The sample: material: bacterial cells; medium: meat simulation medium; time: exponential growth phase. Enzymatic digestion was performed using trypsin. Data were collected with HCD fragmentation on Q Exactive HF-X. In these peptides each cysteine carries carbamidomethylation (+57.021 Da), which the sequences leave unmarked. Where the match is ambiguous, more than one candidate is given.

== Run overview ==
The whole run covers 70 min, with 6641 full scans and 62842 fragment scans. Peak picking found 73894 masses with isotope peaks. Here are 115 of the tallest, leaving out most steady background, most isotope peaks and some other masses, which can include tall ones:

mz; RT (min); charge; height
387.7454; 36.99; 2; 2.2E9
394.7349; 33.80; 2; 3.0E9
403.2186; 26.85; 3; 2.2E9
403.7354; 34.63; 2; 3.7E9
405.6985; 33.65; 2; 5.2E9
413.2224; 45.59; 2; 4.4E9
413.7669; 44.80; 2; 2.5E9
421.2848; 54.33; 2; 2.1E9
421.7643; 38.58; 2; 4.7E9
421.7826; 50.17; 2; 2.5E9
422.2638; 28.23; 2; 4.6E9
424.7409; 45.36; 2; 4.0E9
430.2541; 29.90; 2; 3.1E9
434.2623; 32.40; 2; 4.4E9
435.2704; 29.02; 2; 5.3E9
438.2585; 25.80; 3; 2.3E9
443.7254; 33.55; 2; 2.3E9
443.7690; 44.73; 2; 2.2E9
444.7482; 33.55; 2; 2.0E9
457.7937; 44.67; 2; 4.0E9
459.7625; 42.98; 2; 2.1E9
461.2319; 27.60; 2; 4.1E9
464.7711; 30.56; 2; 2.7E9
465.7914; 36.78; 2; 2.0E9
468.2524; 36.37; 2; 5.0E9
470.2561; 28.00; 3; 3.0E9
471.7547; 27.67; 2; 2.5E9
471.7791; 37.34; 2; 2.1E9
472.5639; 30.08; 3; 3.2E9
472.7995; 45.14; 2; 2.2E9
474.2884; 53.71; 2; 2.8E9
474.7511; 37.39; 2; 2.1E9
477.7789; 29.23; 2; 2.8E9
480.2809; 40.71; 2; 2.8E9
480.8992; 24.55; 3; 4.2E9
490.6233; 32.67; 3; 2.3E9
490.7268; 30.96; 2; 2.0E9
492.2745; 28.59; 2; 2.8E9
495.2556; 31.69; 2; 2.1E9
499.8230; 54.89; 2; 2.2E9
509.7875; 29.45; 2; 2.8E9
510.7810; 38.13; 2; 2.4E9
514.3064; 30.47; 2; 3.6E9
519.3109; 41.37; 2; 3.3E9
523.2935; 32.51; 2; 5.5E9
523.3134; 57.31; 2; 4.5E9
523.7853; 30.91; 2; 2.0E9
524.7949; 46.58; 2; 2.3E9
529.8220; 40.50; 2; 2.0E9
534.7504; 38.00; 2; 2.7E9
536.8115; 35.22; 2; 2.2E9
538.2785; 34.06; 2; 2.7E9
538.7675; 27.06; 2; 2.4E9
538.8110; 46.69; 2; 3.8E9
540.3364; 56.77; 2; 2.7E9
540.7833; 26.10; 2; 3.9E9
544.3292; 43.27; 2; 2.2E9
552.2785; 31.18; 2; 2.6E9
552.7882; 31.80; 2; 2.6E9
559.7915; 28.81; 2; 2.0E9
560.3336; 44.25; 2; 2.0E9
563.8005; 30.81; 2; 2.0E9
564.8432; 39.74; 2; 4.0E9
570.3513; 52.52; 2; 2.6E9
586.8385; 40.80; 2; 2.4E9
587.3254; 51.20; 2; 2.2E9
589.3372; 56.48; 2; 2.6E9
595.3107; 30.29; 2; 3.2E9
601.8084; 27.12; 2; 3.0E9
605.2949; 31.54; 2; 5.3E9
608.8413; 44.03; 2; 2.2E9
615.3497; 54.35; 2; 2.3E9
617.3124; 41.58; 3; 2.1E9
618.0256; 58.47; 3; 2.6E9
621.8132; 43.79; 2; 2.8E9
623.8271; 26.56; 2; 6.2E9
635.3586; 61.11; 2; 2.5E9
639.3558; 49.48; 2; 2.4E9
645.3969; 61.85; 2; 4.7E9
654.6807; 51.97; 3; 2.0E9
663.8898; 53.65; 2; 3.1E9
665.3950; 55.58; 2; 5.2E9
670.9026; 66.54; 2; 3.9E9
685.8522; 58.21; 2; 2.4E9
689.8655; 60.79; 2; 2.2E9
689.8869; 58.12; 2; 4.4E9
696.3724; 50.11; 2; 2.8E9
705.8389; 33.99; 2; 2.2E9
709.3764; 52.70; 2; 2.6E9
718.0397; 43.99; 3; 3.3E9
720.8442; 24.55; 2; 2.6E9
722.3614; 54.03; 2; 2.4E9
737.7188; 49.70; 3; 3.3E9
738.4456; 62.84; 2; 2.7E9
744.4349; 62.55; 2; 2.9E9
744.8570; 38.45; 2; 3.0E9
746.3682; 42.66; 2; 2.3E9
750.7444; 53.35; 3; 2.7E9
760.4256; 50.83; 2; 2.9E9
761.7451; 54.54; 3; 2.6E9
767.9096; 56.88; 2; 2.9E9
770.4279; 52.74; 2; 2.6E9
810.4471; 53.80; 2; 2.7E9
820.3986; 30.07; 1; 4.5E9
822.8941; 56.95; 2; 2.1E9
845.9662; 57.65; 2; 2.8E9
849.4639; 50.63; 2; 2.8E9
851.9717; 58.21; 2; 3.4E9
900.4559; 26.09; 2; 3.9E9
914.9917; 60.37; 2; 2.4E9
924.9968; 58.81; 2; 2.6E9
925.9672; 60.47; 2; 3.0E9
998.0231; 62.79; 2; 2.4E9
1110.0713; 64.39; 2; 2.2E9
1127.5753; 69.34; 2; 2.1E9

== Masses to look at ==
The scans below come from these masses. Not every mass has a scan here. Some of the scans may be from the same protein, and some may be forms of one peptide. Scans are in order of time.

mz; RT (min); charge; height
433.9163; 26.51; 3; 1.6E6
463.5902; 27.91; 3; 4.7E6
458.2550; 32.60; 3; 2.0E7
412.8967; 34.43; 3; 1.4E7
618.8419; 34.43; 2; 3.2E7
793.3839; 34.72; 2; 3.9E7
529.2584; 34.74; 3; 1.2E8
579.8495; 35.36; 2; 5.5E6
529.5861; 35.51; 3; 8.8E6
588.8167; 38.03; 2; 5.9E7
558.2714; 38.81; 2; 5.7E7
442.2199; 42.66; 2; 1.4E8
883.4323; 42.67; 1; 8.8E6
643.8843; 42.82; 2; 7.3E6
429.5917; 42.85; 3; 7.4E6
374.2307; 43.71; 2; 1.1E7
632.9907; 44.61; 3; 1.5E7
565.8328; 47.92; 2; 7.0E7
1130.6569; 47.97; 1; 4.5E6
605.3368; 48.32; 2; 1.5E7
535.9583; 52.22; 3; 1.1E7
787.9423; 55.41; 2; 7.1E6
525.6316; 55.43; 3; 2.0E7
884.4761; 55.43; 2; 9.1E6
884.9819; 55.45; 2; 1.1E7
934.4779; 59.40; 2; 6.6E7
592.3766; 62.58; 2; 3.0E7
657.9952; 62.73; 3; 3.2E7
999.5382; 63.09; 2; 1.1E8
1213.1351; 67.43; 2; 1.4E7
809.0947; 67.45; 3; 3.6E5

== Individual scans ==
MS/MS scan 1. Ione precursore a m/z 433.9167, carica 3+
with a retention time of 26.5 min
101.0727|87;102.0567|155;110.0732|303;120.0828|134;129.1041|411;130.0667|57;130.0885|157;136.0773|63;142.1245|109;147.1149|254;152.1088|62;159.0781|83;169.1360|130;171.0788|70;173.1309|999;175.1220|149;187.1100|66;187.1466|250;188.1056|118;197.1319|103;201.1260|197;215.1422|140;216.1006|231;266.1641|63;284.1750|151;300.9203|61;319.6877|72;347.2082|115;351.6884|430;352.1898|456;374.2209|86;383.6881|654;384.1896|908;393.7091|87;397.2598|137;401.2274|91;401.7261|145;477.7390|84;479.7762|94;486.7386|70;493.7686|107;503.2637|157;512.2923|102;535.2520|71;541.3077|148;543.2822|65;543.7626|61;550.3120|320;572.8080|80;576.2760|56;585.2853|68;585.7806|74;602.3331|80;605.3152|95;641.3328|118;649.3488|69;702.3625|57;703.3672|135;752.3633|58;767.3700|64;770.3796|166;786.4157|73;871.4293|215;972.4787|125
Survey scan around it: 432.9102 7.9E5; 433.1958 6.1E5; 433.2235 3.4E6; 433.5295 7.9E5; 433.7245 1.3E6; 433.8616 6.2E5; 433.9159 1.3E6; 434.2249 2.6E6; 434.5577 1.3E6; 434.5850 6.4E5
Peak assignments: 110.0732 [imm(H)], 129.1041 [y1-H2O], 130.0885 [y1-NH3], 147.1149 [y1], 173.1309 [a2], 201.1260 [b2], 266.1641 [y2-H2O], 284.1750 [y2], 393.7091 [y6++], 397.2598 [y3], 493.7686 [y8++], 512.2923 [y4], 541.3077 [y9-H2O++], 550.3120 [y9++], 649.3488 [y5], 786.4157 [y6]
Peptide call: TVLTVHHDLHK
Chance of being right: 99%
Other candidates: -
From: Metal ABC transporter ATP-binding protein (RAK27_11220, A0AAW9K7K1)

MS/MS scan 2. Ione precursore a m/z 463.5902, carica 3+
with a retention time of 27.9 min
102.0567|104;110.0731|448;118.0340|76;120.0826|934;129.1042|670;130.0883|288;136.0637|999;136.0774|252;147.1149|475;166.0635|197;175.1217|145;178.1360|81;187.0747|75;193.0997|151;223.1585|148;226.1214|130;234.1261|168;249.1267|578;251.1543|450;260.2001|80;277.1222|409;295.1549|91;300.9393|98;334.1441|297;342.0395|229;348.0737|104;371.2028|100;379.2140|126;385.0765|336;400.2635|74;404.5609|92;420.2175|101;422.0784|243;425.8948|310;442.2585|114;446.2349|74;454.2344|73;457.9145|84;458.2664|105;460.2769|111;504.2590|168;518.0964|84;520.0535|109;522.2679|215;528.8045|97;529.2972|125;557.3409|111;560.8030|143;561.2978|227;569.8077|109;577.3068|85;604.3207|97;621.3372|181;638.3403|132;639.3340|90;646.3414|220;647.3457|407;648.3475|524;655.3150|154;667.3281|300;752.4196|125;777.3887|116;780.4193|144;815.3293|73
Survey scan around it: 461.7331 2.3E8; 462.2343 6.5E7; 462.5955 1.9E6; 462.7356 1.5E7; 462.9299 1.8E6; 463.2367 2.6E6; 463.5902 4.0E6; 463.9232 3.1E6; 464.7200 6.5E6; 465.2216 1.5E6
Peak assignments: 102.0567 [imm(E)], 110.0731 [imm(H)], 120.0826 [imm(F)], 129.1042 [y1-H2O], 130.0883 [y1-NH3], 147.1149 [y1], 223.1585 [a2], 251.1543 [b2], 379.2140 [b3], 425.8948 [y10+++], 442.2585 [precursor-CH4SO+++], 457.9145 [precursor-NH3+++], 458.2664 [y4-CH4SO], 504.2590 [y4-H2O], 522.2679 [y4], 557.3409 [y5-CH4SO], 560.8030 [y9-H2O++], 561.2978 [y9-NH3++], 569.8077 [y9++], 621.3372 [y5], 638.3403 [y10++]
Peptide call: LHQFNKVEM(+15.99)VK
Chance of being right: 99%
Other candidates: -
From: Serine--tRNA ligase (serS, A0AAW9K892)

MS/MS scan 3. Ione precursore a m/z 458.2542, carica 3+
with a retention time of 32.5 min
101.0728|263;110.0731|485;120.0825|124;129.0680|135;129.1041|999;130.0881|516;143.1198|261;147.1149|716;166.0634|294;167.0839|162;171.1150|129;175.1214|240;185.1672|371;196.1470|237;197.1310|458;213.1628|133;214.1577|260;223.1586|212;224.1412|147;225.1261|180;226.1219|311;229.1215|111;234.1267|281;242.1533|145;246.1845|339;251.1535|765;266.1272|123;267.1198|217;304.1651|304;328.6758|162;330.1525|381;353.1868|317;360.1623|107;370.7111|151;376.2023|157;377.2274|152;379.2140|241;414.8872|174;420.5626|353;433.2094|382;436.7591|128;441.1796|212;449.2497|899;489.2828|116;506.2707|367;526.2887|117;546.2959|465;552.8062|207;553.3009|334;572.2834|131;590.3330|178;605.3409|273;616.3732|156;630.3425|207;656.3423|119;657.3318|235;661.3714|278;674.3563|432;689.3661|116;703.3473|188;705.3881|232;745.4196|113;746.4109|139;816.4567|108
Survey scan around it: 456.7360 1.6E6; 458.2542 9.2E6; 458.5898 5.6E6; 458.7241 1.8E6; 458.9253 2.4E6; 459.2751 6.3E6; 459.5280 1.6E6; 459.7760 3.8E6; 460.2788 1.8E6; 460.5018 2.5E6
Relative to scan 2, this peptide measures about 16.01 Da lighter. Recurring here: scan 2's b2, b3 and y1. Moved by the same mass, divided by the ion's charge: scan 2's y4 to 506.2707, y5 to 605.3409, y10++ to 630.3425, y10+++ to 420.5626.
Peak assignments: 101.0728 [imm(Q)], 110.0731 [imm(H)], 120.0825 [imm(F)], 129.1041 [y1-H2O], 130.0881 [y1-NH3], 147.1149 [y1], 223.1586 [a2], 246.1845 [y2], 251.1535 [b2], 360.1623 [internal VEM], 376.2023 [b6-NH3++], 377.2274 [y3], 379.2140 [b3], 420.5626 [y10+++], 506.2707 [y4], 526.2887 [b4], 552.8062 [y9-H2O++], 553.3009 [y9-NH3++], 605.3409 [y5], 630.3425 [y10++]
Peptide call: LHQFNKVEMVK
Chance of being right: 90%
Other candidates: -
From: Serine--tRNA ligase (serS, A0AAW9K892)

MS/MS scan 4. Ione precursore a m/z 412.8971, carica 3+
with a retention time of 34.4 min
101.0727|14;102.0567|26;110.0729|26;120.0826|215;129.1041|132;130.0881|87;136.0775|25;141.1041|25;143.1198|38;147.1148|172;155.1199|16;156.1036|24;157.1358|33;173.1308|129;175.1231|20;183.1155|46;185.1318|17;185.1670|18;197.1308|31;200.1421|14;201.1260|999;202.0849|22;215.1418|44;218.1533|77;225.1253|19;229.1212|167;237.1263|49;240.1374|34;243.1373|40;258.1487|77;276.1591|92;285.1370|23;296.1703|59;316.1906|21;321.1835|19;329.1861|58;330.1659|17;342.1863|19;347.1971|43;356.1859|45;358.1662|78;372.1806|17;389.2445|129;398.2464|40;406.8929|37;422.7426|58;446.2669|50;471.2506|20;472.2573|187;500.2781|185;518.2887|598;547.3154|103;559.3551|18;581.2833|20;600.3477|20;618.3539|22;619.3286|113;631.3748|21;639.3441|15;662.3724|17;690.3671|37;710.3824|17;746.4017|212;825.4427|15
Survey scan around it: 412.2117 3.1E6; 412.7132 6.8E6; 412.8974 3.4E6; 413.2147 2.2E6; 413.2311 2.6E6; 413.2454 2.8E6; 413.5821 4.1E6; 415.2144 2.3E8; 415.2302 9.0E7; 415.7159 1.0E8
Peak assignments: 102.0567 [imm(E)], 120.0826 [imm(F)], 129.1041 [y1-H2O], 130.0881 [y1-NH3], 147.1148 [y1], 200.1421 [y2-H2O], 201.1260 [y2-NH3], 218.1533 [y2], 229.1212 [internal VE], 329.1861 [y3-H2O], 347.1971 [y3], 406.8929 [precursor-H2O+++], 446.2669 [y4], 472.2573 [b4], 547.3154 [y5], 600.3477 [y6-H2O], 618.3539 [y6], 619.3286 [b5], 662.3724 [a6], 690.3671 [b6]
Peptide call: LRSDFATVEAK
Chance of being right: 99%
Other candidates: -
From: Serine--tRNA ligase (serS, A0AAW9K892)

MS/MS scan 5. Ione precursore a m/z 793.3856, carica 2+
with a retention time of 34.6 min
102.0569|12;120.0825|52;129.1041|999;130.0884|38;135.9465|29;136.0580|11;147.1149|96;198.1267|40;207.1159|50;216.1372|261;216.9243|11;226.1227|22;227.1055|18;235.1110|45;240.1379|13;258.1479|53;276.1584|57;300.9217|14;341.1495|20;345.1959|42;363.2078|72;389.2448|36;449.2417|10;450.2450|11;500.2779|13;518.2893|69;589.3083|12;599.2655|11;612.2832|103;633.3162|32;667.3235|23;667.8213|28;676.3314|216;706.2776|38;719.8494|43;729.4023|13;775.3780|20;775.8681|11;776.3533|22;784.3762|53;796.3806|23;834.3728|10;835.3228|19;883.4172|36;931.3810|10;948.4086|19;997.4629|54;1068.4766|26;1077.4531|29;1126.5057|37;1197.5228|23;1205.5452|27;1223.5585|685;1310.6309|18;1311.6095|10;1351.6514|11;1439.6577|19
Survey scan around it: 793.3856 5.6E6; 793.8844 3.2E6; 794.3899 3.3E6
Peak assignments: 102.0569 [imm(E)], 120.0825 [imm(F)], 129.1041 [y1-H2O], 130.0884 [y1-NH3], 147.1149 [y1], 198.1267 [internal SK-H2O], 207.1159 [a2], 216.1372 [internal SK], 227.1055 [internal PE], 235.1110 [b2], 258.1479 [y2-H2O], 276.1584 [y2], 341.1495 [internal PEN], 345.1959 [b3-H2O], 363.2078 [b3], 389.2448 [y3], 500.2779 [y4-H2O], 518.2893 [y4], 589.3083 [b5], 599.2655 [b10++], 612.2832 [y10++], 633.3162 [y5], 667.3235 [y11-H2O++], 667.8213 [y11-NH3++], 676.3314 [y11++], 706.2776 [internal PENSYD], 719.8494 [y12++], 784.3762 [precursor-H2O++], 796.3806 [y6], 883.4172 [y7], 997.4629 [y8], 1068.4766 [b9], 1126.5057 [y9], 1197.5228 [b10], 1205.5452 [y10-H2O], 1223.5585 [y10], 1351.6514 [y11], 1439.6577 [b12]
Peptide call: FSKPENSYDELEK
Chance of being right: 99%
Other candidates: -
From: Serine--tRNA ligase (serS, A0AAW9K892)

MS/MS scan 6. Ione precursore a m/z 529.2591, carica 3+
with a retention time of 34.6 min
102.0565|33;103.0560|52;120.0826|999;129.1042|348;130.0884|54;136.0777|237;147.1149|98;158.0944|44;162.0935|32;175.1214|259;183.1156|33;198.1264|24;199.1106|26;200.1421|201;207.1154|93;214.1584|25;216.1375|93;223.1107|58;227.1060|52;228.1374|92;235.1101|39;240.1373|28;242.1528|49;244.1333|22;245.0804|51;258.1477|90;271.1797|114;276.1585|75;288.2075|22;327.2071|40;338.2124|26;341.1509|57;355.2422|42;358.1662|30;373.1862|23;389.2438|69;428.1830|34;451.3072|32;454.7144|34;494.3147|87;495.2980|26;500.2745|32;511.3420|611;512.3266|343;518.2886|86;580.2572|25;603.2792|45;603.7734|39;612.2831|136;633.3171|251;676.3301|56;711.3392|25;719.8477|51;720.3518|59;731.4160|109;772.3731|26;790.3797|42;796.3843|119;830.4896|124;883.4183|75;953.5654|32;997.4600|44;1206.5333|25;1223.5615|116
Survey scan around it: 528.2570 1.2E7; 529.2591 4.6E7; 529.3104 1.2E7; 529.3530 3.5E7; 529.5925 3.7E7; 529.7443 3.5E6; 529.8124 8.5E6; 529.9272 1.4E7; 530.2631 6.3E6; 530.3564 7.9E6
Same neutral mass as scan 5, at another charge and at about the same time. Shared peaks include that scan's y5, y6, y7, y8, y10, y10++, y11++ and y12++.
Peak assignments: 102.0565 [imm(E)], 120.0826 [imm(F)], 129.1042 [y1-H2O], 130.0884 [y1-NH3], 136.0777 [imm(Y)], 147.1149 [y1], 198.1264 [internal SK-H2O], 199.1106 [internal PE-CO], 207.1154 [a2], 216.1375 [internal SK], 227.1060 [internal PE], 235.1101 [b2], 245.0804 [internal DE], 258.1477 [y2-H2O], 276.1585 [y2], 341.1509 [internal PEN], 358.1662 [internal DEL], 389.2438 [y3], 428.1830 [internal PENS], 500.2745 [y4-H2O], 518.2886 [y4], 603.2792 [y10-H2O++], 603.7734 [y10-NH3++], 612.2831 [y10++], 633.3171 [y5], 676.3301 [y11++], 711.3392 [y12-NH3++], 719.8477 [y12++], 720.3518 [y12++ isotope], 772.3731 [b7-H2O], 790.3797 [b7], 796.3843 [y6], 883.4183 [y7], 997.4600 [y8], 1206.5333 [y10-NH3], 1223.5615 [y10]
Peptide call: FSKPENSYDELEK
Chance of being right: 99%
Other candidates: -
From: Serine--tRNA ligase (serS, A0AAW9K892)

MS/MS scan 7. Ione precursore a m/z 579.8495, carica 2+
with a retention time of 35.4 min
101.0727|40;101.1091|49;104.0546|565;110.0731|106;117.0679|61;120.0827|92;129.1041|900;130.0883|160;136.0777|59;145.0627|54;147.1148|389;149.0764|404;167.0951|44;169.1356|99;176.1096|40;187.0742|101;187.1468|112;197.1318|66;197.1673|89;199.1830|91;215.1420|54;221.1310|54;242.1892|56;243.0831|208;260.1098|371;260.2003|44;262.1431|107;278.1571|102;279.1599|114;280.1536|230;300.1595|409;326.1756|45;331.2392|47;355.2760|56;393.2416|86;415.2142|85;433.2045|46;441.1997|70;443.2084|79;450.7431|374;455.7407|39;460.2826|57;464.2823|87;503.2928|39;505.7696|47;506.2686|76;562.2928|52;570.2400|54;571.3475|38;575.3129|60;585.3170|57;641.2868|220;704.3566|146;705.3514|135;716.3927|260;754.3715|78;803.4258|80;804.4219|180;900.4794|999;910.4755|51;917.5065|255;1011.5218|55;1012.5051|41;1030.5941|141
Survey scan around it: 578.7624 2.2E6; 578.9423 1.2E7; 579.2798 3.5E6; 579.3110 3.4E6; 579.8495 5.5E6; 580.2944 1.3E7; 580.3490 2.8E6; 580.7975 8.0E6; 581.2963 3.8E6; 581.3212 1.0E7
Peak assignments: 101.0727 [imm(Q)], 101.1091 [a1], 129.1041 [y1-H2O], 130.0883 [y1-NH3], 147.1148 [y1], 242.1892 [b2], 262.1431 [y2], 355.2760 [b3], 450.7431 [y8-NH3++], 503.2928 [y4], 705.3514 [y6], 804.4219 [y7], 900.4794 [y8-NH3], 917.5065 [y8], 1030.5941 [y9]
Peptide call: KLIVSDQIDK
Chance of being right: 99%
Other candidates: -
From: Metal ABC transporter ATP-binding protein (RAK27_11220, A0AAW9K7K1)

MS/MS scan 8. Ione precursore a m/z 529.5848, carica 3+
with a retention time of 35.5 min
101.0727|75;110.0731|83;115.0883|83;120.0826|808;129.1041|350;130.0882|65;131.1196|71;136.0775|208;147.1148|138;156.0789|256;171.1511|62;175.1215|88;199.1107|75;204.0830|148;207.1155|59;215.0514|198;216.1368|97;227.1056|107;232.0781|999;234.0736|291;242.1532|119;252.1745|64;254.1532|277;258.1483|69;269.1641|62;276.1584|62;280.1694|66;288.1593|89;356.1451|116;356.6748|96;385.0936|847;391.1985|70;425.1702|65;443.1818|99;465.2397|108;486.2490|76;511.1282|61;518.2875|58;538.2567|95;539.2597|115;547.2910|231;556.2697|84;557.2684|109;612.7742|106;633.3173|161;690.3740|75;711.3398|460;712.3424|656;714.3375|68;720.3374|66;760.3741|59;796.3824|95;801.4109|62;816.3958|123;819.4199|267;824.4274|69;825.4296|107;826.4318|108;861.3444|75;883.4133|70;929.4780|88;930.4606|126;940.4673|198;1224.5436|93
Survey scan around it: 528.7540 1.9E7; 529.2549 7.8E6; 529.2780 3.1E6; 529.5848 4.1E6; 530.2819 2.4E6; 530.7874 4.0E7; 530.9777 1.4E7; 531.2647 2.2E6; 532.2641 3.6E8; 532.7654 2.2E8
Compared with scan 5, the neutral mass is about 0.98 Da heavier. The peaks in common include scan 5's y1, y2, y4, y5, y6 and y7. Moved by the same mass, divided by the ion's charge: that scan's y10 to 1224.5436, y10++ to 612.7742, y12++ to 720.3374.
Peak assignments: 120.0826 [imm(F)], 129.1041 [y1-H2O], 130.0882 [y1-NH3], 136.0775 [imm(Y)], 147.1148 [y1], 207.1155 [a2], 258.1483 [y2-H2O], 276.1584 [y2], 518.2875 [y4], 612.7742 [y10++], 633.3173 [y5], 711.3398 [y12-H2O++], 720.3374 [y12++], 796.3824 [y6], 883.4133 [y7], 1224.5436 [y10]
Peptide call: FSKPEN(+0.98)SYDELEK
Chance of being right: 95%
Other candidates: -
From: Serine--tRNA ligase (serS, A0AAW9K892)

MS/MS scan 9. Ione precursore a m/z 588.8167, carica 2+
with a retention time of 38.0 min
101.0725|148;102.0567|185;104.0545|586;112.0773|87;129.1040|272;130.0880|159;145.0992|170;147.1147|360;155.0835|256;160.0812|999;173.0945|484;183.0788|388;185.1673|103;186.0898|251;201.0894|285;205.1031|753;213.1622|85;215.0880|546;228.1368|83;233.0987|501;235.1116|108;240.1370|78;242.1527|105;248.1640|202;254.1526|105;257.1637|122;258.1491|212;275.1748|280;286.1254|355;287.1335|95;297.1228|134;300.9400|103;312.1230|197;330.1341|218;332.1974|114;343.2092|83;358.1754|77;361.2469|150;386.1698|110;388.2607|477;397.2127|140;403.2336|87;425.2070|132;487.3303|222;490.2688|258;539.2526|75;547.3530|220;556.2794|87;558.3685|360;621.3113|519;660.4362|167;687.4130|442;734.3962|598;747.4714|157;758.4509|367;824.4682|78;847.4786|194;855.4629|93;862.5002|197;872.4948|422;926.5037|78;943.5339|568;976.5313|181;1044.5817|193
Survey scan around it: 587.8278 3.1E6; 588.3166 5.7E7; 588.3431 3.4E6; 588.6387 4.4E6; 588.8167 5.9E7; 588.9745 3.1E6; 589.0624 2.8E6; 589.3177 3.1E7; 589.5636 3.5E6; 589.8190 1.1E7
Peak assignments: 101.0725 [imm(Q)], 102.0567 [imm(E)], 104.0545 [imm(M)], 129.1040 [y1-H2O], 130.0880 [y1-NH3], 145.0992 [internal TA-CO], 147.1147 [y1], 155.0835 [internal TA-H2O], 173.0945 [internal TA], 183.0788 [internal AE-H2O], 185.1673 [internal VL-CO], 186.0898 [internal AN], 201.0894 [internal AE], 205.1031 [a2], 213.1622 [internal VL], 215.0880 [b2-H2O], 233.0987 [b2], 242.1527 [internal LQ], 257.1637 [y2-H2O], 258.1491 [y2-NH3], 275.1748 [y2], 286.1254 [b3-H2O], 358.1754 [internal TANA], 386.1698 [internal ANAE], 388.2607 [y3], 487.3303 [y4], 558.3685 [y5], 687.4130 [y6], 758.4509 [y7], 855.4629 [y8-NH3], 872.4948 [y8], 926.5037 [y9-NH3], 943.5339 [y9], 1044.5817 [y10]
Peptide call: MTANAEAVLQK as its M+1 isotope
Chance of being right: 99%
Other candidates: -
From: Serine--tRNA ligase (serS, A0AAW9K892)

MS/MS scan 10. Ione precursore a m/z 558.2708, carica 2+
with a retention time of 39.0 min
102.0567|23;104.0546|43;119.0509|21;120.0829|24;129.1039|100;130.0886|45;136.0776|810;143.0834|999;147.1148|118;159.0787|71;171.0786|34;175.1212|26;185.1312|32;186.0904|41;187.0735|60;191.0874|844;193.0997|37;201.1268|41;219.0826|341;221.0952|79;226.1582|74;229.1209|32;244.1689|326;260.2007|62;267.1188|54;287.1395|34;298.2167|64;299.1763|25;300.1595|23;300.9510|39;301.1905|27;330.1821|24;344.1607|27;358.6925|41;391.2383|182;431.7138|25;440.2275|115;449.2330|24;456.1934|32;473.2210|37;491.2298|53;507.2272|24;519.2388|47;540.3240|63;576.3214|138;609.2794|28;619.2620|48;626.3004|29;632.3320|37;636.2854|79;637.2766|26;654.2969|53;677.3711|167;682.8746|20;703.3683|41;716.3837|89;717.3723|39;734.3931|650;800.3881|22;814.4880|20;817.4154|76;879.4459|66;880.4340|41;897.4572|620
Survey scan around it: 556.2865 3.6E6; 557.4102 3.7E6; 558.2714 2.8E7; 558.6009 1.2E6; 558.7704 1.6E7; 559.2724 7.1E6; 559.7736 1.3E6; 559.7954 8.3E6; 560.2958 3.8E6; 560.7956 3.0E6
Peak assignments: 104.0546 [imm(M)], 120.0829 [imm(F)], 129.1039 [y1-H2O], 130.0886 [y1-NH3], 136.0776 [imm(Y)], 147.1148 [y1], 159.0787 [internal GT], 186.0904 [internal GQ], 191.0874 [a2], 193.0997 [internal YG-CO], 219.0826 [b2], 221.0952 [internal YG], 226.1582 [y2-H2O], 244.1689 [y2], 287.1395 [internal TGQ], 330.1821 [y6-H2O++], 344.1607 [internal GTGQ], 358.6925 [y7-H2O++], 391.2383 [y3], 440.2275 [y8-H2O++], 449.2330 [y8++], 576.3214 [y5], 677.3711 [y6], 716.3837 [y7-H2O], 717.3723 [y7-NH3], 734.3931 [y7], 879.4459 [y8-H2O], 880.4340 [y8-NH3], 897.4572 [y8]
Peptide call: SMYGTGQFPK
Chance of being right: 99%
Other candidates: -
From: Serine--tRNA ligase (serS, A0AAW9K892)
Further peaks fit a co-eluting peptide: DALNALDEQK [z=2] - 187.0735 [b2], 300.1595 [b3], 632.3320 [y5], 703.3683 [y6], 817.4154 [y7]

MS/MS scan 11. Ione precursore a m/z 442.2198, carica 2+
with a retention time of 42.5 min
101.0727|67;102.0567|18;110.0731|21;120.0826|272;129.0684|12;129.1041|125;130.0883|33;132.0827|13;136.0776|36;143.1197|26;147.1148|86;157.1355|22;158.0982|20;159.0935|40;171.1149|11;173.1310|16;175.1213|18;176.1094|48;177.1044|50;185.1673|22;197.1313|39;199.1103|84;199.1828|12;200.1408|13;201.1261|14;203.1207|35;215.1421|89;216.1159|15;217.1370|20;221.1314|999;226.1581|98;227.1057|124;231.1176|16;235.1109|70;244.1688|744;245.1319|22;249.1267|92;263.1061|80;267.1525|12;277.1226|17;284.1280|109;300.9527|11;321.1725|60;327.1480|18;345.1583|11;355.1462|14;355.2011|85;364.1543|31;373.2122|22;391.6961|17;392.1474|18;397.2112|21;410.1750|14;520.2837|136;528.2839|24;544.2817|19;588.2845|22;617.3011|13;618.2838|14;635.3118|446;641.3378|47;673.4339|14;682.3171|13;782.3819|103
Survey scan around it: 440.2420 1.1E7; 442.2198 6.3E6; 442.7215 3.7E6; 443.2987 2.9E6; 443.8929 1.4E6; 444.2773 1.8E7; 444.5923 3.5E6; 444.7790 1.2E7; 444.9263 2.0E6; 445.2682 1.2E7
Peak assignments: 102.0567 [imm(E)], 120.0826 [imm(F)], 129.1041 [y1-H2O], 130.0883 [y1-NH3], 147.1148 [y1], 199.1103 [internal EP-CO], 221.1314 [a2], 226.1581 [y2-H2O], 227.1057 [internal EP], 231.1176 [b2-H2O], 235.1109 [internal FD-CO], 244.1688 [y2], 249.1267 [b2], 263.1061 [internal FD], 277.1226 [internal FE], 355.2011 [y3-H2O], 364.1543 [b3], 373.2122 [y3], 391.6961 [y6++], 392.1474 [internal DFE], 410.1750 [internal FDF], 520.2837 [y4], 617.3011 [y5-H2O], 618.2838 [y5-NH3], 635.3118 [y5], 782.3819 [y6]
Peptide call: TFDFEPK
Chance of being right: 99%
Other candidates: -
From: Serine--tRNA ligase (serS, A0AAW9K892)

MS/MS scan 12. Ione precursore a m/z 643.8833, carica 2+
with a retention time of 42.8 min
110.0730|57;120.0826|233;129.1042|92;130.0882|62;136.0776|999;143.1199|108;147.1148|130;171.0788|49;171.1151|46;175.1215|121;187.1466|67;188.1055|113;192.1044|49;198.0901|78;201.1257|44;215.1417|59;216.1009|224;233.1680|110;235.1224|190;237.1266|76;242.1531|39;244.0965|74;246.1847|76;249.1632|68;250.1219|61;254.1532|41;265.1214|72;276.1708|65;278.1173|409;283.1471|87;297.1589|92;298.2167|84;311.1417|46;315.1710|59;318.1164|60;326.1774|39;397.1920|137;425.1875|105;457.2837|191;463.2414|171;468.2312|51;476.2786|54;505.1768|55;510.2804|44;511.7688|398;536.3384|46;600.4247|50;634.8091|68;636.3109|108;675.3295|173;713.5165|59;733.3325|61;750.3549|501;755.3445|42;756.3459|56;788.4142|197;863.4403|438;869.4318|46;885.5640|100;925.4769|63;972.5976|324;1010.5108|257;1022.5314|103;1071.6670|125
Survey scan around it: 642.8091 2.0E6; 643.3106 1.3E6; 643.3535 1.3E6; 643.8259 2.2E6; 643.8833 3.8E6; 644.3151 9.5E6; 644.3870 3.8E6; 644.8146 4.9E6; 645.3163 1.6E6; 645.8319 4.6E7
Peak assignments: 175.1215 [y1], 188.1055 [a2], 198.0901 [b2-H2O], 216.1009 [b2], 297.1589 [b3-H2O], 315.1710 [b3], 536.3384 [y10++], 600.4247 [y5], 713.5165 [y6], 885.5640 [y8], 972.5976 [y9], 1071.6670 [y10]
Peptide call: NTVSGDIALLKR
Chance of being right: 99%
Other candidates: -
From: Serine--tRNA ligase (serS, A0AAW9K892)

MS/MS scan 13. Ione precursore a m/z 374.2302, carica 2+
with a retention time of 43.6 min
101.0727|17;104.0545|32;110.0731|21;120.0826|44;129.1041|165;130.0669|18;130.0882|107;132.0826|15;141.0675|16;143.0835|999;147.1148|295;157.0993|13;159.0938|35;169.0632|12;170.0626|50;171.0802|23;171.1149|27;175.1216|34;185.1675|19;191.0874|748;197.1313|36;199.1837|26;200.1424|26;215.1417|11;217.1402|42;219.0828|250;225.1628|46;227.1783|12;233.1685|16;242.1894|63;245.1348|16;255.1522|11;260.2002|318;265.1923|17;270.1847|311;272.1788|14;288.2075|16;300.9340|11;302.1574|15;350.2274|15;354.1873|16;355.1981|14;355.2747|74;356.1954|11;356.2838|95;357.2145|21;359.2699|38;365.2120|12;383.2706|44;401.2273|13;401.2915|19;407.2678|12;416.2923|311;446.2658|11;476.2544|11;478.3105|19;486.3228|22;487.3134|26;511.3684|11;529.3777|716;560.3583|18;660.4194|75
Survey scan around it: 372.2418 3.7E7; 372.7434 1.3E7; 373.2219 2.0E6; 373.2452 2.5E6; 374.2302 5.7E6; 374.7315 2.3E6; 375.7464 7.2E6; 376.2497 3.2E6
Peak assignments: 104.0545 [imm(M)], 129.1041 [y1-H2O], 130.0882 [y1-NH3], 147.1148 [y1], 157.0993 [internal GV], 171.1149 [internal LG], 191.0874 [a2], 217.1402 [internal ML-CO], 219.0828 [b2], 242.1894 [y2-H2O], 245.1348 [internal ML], 260.2002 [y2], 265.1923 [y5++], 270.1847 [internal LGV], 302.1574 [internal MLG], 359.2699 [y3], 383.2706 [internal LGVI], 401.2273 [internal MLGV], 416.2923 [y4], 529.3777 [y5], 660.4194 [y6]
Peptide call: SMLGVIK
Chance of being right: 99%
Other candidates: -
From: Metal ABC transporter ATP-binding protein (RAK27_11220, A0AAW9K7K1)

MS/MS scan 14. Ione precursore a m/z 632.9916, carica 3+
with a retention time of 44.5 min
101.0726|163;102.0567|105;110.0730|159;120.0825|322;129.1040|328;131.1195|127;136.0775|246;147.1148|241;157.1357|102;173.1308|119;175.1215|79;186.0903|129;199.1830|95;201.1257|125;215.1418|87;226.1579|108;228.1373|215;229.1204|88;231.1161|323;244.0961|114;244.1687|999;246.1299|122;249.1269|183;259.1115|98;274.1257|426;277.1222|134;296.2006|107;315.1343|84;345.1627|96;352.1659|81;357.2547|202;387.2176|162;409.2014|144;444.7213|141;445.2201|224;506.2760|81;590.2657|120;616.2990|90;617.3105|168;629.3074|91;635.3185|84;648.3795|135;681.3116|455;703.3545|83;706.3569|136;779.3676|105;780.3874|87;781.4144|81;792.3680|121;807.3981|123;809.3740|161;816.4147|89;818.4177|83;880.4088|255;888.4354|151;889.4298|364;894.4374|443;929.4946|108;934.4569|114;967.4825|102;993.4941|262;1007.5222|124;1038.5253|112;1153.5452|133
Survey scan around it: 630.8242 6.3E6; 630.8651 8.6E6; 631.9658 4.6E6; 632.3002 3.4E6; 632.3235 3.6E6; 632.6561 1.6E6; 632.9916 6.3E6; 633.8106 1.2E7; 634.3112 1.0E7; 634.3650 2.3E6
Peak assignments: 101.0726 [imm(Q)], 102.0567 [imm(E)], 120.0825 [imm(F)], 129.1040 [y1-H2O], 136.0775 [imm(Y)], 147.1148 [y1], 616.2990 [b6], 648.3795 [y6], 779.3676 [b7], 818.4177 [y15-H2O++]
Peptide call: KDSGEVYINDQPISGFK
Chance of being right: 70%
Other candidates: -
From: Metal ABC transporter ATP-binding protein (RAK27_11220, A0AAW9K7K1), if the peptide is right
Further peaks fit a co-eluting peptide: M(+15.99)KANELNALSTAEMVEK [z=3] - 590.2657 [b5], 635.3185 [y5], 703.3545 [b6], 706.3569 [y6], 807.3981 [y7], 888.4354 [b8], 894.4374 [y8], 1007.5222 [y9]

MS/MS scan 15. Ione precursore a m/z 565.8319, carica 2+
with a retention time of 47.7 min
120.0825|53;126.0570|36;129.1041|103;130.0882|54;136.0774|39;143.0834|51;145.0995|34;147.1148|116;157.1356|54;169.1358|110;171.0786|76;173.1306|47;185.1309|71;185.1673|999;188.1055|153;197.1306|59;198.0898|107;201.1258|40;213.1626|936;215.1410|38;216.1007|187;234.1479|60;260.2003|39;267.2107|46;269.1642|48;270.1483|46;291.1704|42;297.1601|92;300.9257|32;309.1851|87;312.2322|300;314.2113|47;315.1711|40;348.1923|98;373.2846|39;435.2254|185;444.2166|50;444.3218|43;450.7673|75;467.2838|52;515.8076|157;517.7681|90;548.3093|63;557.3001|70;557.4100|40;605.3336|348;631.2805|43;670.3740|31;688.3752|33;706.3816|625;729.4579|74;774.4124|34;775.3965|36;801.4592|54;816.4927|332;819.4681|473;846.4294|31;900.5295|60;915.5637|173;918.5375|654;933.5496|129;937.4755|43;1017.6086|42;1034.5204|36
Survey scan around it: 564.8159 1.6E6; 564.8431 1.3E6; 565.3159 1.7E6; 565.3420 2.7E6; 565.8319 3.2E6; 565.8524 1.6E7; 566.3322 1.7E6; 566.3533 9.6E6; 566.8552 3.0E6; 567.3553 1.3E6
Relative to scan 12, the neutral mass is about 156.10 Da lighter. Shared peaks include scan 12's b2 and b3. Moved by the same mass: that scan's y5 to 444.3218 (y4 here), y6 to 557.4100 (y5 here), y8 to 729.4579 (y7 here), y9 to 816.4927 (y8 here), y10 to 915.5637 (y9 here).
Peak assignments: 129.1041 [y1-H2O], 130.0882 [y1-NH3], 147.1148 [y1], 188.1055 [a2], 198.0898 [b2-H2O], 216.1007 [b2], 260.2003 [y2], 297.1601 [b3-H2O], 315.1711 [b3], 373.2846 [y3], 444.3218 [y4], 557.4100 [y5], 729.4579 [y7], 816.4927 [y8], 915.5637 [y9]
Peptide call: NTVSGDIALLK
Chance of being right: 99%
Other candidates: -
From: Serine--tRNA ligase (serS, A0AAW9K892)
Further peaks fit a co-eluting peptide: LVVLTGLSGSGK [z=2] - 213.1626 [b2], 291.1704 [y3], 312.2322 [b3], 348.1923 [y4], 435.2254 [y5], 548.3093 [y6], 605.3336 [y7], 706.3816 [y8], 819.4681 [y9], 918.5375 [y10], 1017.6086 [y11]

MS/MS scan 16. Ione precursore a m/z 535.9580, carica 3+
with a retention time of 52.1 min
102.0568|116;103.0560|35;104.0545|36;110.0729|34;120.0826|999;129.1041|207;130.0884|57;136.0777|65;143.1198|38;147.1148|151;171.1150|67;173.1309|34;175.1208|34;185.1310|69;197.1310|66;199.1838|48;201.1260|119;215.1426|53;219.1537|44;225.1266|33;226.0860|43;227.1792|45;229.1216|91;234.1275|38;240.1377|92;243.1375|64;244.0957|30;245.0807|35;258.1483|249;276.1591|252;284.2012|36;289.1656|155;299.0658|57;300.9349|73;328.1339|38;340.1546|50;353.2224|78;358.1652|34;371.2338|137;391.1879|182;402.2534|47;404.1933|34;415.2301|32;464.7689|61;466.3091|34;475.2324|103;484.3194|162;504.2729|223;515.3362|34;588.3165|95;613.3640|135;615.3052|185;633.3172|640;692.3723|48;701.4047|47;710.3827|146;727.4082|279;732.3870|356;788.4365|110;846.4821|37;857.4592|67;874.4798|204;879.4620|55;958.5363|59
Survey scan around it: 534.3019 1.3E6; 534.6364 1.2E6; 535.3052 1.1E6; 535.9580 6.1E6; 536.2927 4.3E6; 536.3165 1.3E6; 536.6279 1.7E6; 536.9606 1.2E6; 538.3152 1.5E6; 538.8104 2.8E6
Peak assignments: 102.0568 [imm(E)], 120.0826 [imm(F)], 129.1041 [y1-H2O], 130.0884 [y1-NH3], 147.1148 [y1], 199.1838 [internal LL-CO], 201.1260 [internal VE-CO], 215.1426 [internal EL-CO], 225.1266 [internal EL-H2O], 226.0860 [internal EN-H2O], 227.1792 [internal LL], 229.1216 [internal VE], 240.1377 [b2-H2O], 243.1375 [internal EL], 244.0957 [internal EN], 245.0807 [internal DE], 258.1483 [b2], 276.1591 [y2], 340.1546 [internal ELD-H2O], 353.2224 [b3-H2O], 358.1652 [internal ELD], 371.2338 [b3], 391.1879 [y3], 466.3091 [b4-H2O], 484.3194 [b4], 504.2729 [y4], 613.3640 [b5], 615.3052 [y5-H2O], 633.3172 [y5], 710.3827 [b6-NH3], 727.4082 [b6], 732.3870 [y6], 846.4821 [a7], 857.4592 [b7-NH3], 874.4798 [b7], 879.4620 [y7]
Peptide call: KELLENFVELDEK
Chance of being right: 99%
Other candidates: -
From: Serine--tRNA ligase (serS, A0AAW9K892)

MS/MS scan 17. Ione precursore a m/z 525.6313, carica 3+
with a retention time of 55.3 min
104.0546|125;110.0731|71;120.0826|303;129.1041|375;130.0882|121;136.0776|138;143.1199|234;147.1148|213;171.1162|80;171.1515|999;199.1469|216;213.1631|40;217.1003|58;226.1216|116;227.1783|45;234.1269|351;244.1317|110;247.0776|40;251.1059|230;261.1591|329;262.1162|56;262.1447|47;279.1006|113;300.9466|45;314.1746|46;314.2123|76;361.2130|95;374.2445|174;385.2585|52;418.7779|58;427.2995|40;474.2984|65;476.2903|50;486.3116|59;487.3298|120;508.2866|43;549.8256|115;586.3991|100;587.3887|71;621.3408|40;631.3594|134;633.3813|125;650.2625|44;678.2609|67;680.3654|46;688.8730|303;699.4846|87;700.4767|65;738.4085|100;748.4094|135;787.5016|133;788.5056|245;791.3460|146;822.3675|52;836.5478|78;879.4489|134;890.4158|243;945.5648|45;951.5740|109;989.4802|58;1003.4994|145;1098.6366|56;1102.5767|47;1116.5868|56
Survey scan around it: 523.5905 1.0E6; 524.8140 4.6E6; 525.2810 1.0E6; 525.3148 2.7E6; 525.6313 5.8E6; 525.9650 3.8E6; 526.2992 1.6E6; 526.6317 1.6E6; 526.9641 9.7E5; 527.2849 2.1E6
Peak assignments: 110.0731 [imm(H)], 120.0826 [imm(F)], 129.1041 [y1-H2O], 130.0882 [y1-NH3], 136.0776 [imm(Y)], 147.1148 [y1], 171.1515 [a2], 199.1469 [b2], 213.1631 [internal LV], 227.1783 [internal IL], 244.1317 [y2-NH3], 251.1059 [internal DY-CO], 261.1591 [y2], 279.1006 [internal DY], 314.1746 [b3], 374.2445 [y3], 418.7779 [y7++], 476.2903 [y8++], 487.3298 [y4], 549.8256 [y9++], 586.3991 [y5], 631.3594 [y10++], 680.3654 [y11-NH3++], 688.8730 [y11++], 699.4846 [y6], 738.4085 [y12++], 836.5478 [y7], 951.5740 [y8], 989.4802 [b8], 1098.6366 [y9]
Peptide call: VVDYFDHLVILNK
Chance of being right: 99%
Other candidates: -
From: Metal ABC transporter ATP-binding protein (RAK27_11220, A0AAW9K7K1)

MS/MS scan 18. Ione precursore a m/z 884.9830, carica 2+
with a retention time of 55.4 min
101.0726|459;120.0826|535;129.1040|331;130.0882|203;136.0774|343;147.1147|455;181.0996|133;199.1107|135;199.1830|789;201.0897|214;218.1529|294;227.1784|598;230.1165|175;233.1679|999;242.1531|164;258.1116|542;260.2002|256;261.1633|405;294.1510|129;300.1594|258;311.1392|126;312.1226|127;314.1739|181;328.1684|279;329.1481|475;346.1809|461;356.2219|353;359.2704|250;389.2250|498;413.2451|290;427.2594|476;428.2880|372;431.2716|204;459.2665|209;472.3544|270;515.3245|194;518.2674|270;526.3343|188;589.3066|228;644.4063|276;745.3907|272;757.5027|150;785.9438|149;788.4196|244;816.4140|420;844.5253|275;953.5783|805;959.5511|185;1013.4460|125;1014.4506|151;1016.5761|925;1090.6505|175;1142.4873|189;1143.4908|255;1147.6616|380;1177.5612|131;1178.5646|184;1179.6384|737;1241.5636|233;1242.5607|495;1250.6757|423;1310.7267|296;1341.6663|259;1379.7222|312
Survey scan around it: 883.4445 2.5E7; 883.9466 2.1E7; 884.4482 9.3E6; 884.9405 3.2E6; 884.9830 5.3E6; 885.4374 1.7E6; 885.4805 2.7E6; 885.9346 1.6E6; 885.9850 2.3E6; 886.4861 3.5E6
Peak assignments: 101.0726 [imm(Q)], 120.0826 [imm(F)], 129.1040 [y1-H2O], 130.0882 [y1-NH3], 136.0774 [imm(Y)], 147.1147 [y1], 233.1679 [a2], 260.2002 [y2], 261.1633 [b2], 311.1392 [internal QEA-H2O], 329.1481 [internal QEA], 359.2704 [y3], 389.2250 [b3], 472.3544 [y4], 518.2674 [b4], 589.3066 [b5], 644.4063 [y6], 745.3907 [y14-H2O++], 844.5253 [y8], 959.5511 [y9], 1016.5761 [y10], 1179.6384 [y11], 1250.6757 [y12], 1379.7222 [y13]
Peptide call: FIQEAYGDSLGDIVIK as its M+1 isotope
Chance of being right: 90%
Other candidates: -
From: Metal ABC transporter ATP-binding protein (RAK27_11220, A0AAW9K7K1)

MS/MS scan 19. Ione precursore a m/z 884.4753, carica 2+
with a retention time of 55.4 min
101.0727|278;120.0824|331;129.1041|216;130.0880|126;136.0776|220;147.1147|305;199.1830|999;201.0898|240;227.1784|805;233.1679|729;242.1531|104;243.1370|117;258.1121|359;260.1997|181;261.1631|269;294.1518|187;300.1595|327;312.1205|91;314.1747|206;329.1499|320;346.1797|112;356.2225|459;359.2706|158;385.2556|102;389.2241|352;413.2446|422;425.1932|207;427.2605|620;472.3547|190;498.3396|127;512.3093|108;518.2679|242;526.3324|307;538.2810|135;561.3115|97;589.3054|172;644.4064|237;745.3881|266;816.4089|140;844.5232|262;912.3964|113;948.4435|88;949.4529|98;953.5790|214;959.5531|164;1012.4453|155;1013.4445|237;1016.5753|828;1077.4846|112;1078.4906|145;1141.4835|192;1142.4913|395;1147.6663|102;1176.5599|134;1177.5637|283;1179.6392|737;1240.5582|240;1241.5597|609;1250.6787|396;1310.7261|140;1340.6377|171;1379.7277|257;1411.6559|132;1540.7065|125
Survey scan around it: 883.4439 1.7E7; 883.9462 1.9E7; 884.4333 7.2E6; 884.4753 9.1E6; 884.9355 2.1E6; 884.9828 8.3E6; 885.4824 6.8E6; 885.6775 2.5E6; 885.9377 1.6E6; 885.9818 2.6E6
Peak assignments: 101.0727 [imm(Q)], 120.0824 [imm(F)], 129.1041 [y1-H2O], 130.0880 [y1-NH3], 136.0776 [imm(Y)], 147.1147 [y1], 233.1679 [a2], 260.1997 [y2], 261.1631 [b2], 329.1499 [internal QEA], 359.2706 [y3], 389.2241 [b3], 472.3547 [y4], 518.2679 [b4], 561.3115 [a5], 589.3054 [b5], 644.4064 [y6], 745.3881 [y14-H2O++], 844.5232 [y8], 959.5531 [y9], 1016.5753 [y10], 1179.6392 [y11], 1250.6787 [y12], 1379.7277 [y13]
Peptide call: FIQEAYGDSLGDIVIK
Chance of being right: 99%
Other candidates: -
From: Metal ABC transporter ATP-binding protein (RAK27_11220, A0AAW9K7K1)
Further peaks fit a co-eluting peptide: LIEAVVETDEELMM(+15.99)K [z=2] - 227.1784 [b2], 294.1518 [y2], 356.2225 [b3], 425.1932 [y3], 427.2605 [b4], 526.3324 [b5], 538.2810 [y4], 1012.4453 [y8], 1141.4835 [y9], 1240.5582 [y10]

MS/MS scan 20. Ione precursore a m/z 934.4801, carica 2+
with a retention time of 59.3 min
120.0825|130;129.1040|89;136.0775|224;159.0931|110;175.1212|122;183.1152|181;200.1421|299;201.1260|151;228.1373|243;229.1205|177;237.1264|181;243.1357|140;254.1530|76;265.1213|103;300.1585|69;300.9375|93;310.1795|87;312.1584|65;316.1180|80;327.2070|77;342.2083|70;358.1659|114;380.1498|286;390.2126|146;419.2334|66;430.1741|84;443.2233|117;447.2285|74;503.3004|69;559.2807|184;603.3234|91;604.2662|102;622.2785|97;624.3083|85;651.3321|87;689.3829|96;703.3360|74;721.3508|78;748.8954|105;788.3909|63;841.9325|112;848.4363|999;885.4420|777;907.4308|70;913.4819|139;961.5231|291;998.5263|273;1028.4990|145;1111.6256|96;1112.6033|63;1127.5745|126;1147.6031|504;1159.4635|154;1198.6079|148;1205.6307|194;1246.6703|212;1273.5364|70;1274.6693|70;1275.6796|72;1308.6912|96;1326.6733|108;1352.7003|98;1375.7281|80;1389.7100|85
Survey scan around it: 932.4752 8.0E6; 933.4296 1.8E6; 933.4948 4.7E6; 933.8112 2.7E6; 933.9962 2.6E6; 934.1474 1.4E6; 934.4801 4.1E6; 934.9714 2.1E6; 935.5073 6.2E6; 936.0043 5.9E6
Peak assignments: 136.0775 [imm(Y)], 159.0931 [imm(W)], 175.1212 [y1], 237.1264 [a2], 265.1213 [b2], 342.2083 [internal LEV], 358.1659 [internal DLE], 380.1498 [b3], 604.2662 [b5-H2O], 622.2785 [b5], 703.3360 [b6-H2O], 721.3508 [b6], 848.4363 [y7], 907.4308 [b7], 961.5231 [y8], 1147.6031 [y9], 1246.6703 [y10], 1375.7281 [y11]
Peptide call: TYDLEVWIPAQDVYR
Chance of being right: 60%
Other candidates: TYDLEVWIPAQETFR (confidence 35%)
The fragments do not clearly separate these candidates.
From: Serine--tRNA ligase (serS, A0AAW9K892), if the peptide is right

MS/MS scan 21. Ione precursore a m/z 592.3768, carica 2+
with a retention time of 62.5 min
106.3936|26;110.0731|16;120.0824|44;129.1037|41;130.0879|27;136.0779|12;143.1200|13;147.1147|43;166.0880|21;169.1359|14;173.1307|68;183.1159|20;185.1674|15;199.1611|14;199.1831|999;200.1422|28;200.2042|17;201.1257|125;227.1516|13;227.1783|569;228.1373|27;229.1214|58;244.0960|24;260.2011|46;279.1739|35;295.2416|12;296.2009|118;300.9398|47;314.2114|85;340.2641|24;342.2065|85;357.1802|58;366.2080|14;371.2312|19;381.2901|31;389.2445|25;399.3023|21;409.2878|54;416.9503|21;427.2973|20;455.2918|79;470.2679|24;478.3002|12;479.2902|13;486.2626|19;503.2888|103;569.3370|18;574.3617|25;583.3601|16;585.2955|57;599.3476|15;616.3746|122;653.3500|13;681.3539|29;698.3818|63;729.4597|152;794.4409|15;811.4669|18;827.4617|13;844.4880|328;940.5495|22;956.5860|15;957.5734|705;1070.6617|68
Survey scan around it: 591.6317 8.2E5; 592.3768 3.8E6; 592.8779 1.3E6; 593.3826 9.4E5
Peak assignments: 129.1037 [y1-H2O], 130.0879 [y1-NH3], 147.1147 [y1], 199.1831 [a2], 200.1422 [internal LN-CO], 201.1257 [internal ID-CO], 227.1783 [b2], 228.1373 [internal LN], 229.1214 [internal ID], 244.0960 [internal NE], 260.2011 [y2], 340.2641 [b3], 342.2065 [internal IID], 357.1802 [internal LNE], 371.2312 [y3-H2O], 389.2445 [y3], 427.2973 [a4], 455.2918 [b4], 470.2679 [internal ILNE], 479.2902 [y8++], 486.2626 [y4-NH3], 503.2888 [y4], 599.3476 [y5-NH3], 616.3746 [y5], 729.4597 [y6], 827.4617 [y7-NH3], 844.4880 [y7], 940.5495 [y8-NH3], 957.5734 [y8], 1070.6617 [y9]
Peptide call: IIIDILNELK
Chance of being right: 99%
Other candidates: -
From: Metal ABC transporter ATP-binding protein (RAK27_11220, A0AAW9K7K1)

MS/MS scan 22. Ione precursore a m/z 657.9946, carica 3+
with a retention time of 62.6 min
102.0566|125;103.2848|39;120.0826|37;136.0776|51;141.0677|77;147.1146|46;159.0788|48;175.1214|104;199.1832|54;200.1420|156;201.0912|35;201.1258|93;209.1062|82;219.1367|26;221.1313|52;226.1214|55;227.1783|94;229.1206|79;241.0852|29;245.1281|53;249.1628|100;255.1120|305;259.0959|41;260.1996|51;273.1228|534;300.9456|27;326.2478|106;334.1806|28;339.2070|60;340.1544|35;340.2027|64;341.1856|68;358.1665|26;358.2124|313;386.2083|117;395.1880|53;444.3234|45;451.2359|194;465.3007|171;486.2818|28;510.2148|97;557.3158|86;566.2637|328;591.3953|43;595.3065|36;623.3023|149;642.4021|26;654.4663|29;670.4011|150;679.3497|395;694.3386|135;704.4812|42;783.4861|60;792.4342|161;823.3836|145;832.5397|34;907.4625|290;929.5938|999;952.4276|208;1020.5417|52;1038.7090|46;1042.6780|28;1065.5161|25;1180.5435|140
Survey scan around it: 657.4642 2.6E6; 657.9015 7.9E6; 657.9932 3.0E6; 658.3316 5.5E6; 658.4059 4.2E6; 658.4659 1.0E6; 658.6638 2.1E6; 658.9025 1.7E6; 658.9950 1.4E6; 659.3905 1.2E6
Peak assignments: 102.0566 [imm(E)], 120.0826 [imm(F)], 175.1214 [y1], 209.1062 [b2], 226.1214 [y3++], 340.1544 [internal ELD-H2O], 358.1665 [internal ELD], 395.1880 [b3], 451.2359 [y3], 510.2148 [b4], 566.2637 [y4], 595.3065 [a5], 623.3023 [b5], 679.3497 [y5], 694.3386 [b6], 792.4342 [y6], 823.3836 [b7], 907.4625 [y7], 952.4276 [b8], 1020.5417 [y8], 1065.5161 [b9], 1180.5435 [b10]
Peptide call: AHWDIAEELDILDFER
Chance of being right: 99%
Other candidates: -
From: Serine--tRNA ligase (serS, A0AAW9K892)
Further peaks fit a co-eluting peptide: GTNIPQLFAILK [z=2] - 147.1146 [y1], 159.0788 [b2], 260.1996 [y2], 273.1228 [b3], 386.2083 [b4], 444.3234 [y4], 591.3953 [y5], 704.4812 [y6], 832.5397 [y7], 929.5938 [y8], 1042.6780 [y9]

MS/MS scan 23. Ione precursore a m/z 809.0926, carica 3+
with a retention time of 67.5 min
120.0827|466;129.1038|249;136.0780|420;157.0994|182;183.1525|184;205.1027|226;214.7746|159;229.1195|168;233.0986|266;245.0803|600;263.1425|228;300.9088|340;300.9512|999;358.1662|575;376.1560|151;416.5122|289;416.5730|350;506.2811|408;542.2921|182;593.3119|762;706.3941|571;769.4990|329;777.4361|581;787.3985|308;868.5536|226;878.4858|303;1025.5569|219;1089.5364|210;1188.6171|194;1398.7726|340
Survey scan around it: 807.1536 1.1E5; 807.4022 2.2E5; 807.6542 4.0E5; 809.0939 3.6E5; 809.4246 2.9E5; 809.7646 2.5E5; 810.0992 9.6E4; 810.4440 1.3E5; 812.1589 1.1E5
Peak assignments: 120.0827 [imm(F)], 136.0780 [imm(Y)], 245.0803 [b2], 358.1662 [b3], 506.2811 [y4], 542.2921 [b5], 593.3119 [y5], 706.3941 [y6], 777.4361 [y7], 878.4858 [y8], 1025.5569 [y9], 1188.6171 [y10], 1398.7726 [y12]
Peptide call: DEILADEQLPIYFTALSPSFR
Chance of being right: 99%
Other candidates: -
From: Serine--tRNA ligase (serS, A0AAW9K892)

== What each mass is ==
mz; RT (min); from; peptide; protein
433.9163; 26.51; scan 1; TVLTVHHDLHK; Metal ABC transporter ATP-binding protein (A0AAW9K7K1)
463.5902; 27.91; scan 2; LHQFNKVEM(+15.99)VK; serS
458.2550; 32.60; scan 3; LHQFNKVEMVK; serS
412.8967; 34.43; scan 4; LRSDFATVEAK; serS
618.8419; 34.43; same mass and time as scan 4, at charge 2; LRSDFATVEAK; serS
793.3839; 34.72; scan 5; FSKPENSYDELEK; serS
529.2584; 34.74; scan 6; FSKPENSYDELEK; serS
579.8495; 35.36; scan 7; KLIVSDQIDK; Metal ABC transporter ATP-binding protein (A0AAW9K7K1)
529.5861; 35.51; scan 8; FSKPEN(+0.98)SYDELEK; serS
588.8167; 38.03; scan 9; MTANAEAVLQK as its M+1 isotope; serS
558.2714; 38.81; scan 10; SMYGTGQFPK; serS
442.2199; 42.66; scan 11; TFDFEPK; serS
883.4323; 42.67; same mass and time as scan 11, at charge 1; TFDFEPK; serS
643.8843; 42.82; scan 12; NTVSGDIALLKR; serS
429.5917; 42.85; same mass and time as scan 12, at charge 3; NTVSGDIALLKR; serS
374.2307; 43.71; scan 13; SMLGVIK; Metal ABC transporter ATP-binding protein (A0AAW9K7K1)
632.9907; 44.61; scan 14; KDSGEVYINDQPISGFK (uncertain); Metal ABC transporter ATP-binding protein (A0AAW9K7K1), if the peptide is right
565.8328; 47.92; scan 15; NTVSGDIALLK; serS
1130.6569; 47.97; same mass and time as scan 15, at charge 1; NTVSGDIALLK; serS
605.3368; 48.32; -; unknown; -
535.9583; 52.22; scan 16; KELLENFVELDEK; serS
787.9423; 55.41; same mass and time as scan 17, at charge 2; VVDYFDHLVILNK; Metal ABC transporter ATP-binding protein (A0AAW9K7K1)
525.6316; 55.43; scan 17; VVDYFDHLVILNK; Metal ABC transporter ATP-binding protein (A0AAW9K7K1)
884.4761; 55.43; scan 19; FIQEAYGDSLGDIVIK; Metal ABC transporter ATP-binding protein (A0AAW9K7K1)
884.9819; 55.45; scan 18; FIQEAYGDSLGDIVIK as its M+1 isotope; Metal ABC transporter ATP-binding protein (A0AAW9K7K1)
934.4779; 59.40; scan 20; TYDLEVWIPAQDVYR (uncertain); serS, if the peptide is right
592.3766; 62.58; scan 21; IIIDILNELK; Metal ABC transporter ATP-binding protein (A0AAW9K7K1)
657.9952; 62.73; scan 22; AHWDIAEELDILDFER; serS
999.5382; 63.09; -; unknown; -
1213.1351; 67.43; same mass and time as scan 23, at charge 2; DEILADEQLPIYFTALSPSFR; serS
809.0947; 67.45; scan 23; DEILADEQLPIYFTALSPSFR; serS

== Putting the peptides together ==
- Scans 1, 7, 13, 17, 18, 19 and 21: 6 peptides of Metal ABC transporter ATP-binding protein (RAK27_11220, A0AAW9K7K1). These scans cover residues 46-52, 172-181, 186-219 and 225-240 of its 244 residues. Scan 14 may belong here too.
- Scans 2, 3, 4, 5, 6, 8, 9, 10, 11, 12, 15, 16, 22 and 23: 11 peptides of Serine--tRNA ligase (serS, A0AAW9K892). These scans cover residues 7-17, 25-37, 53-64, 132-154, 204-213, 242-262 and 278-312 of its 427 residues. Scan 20 may belong here too.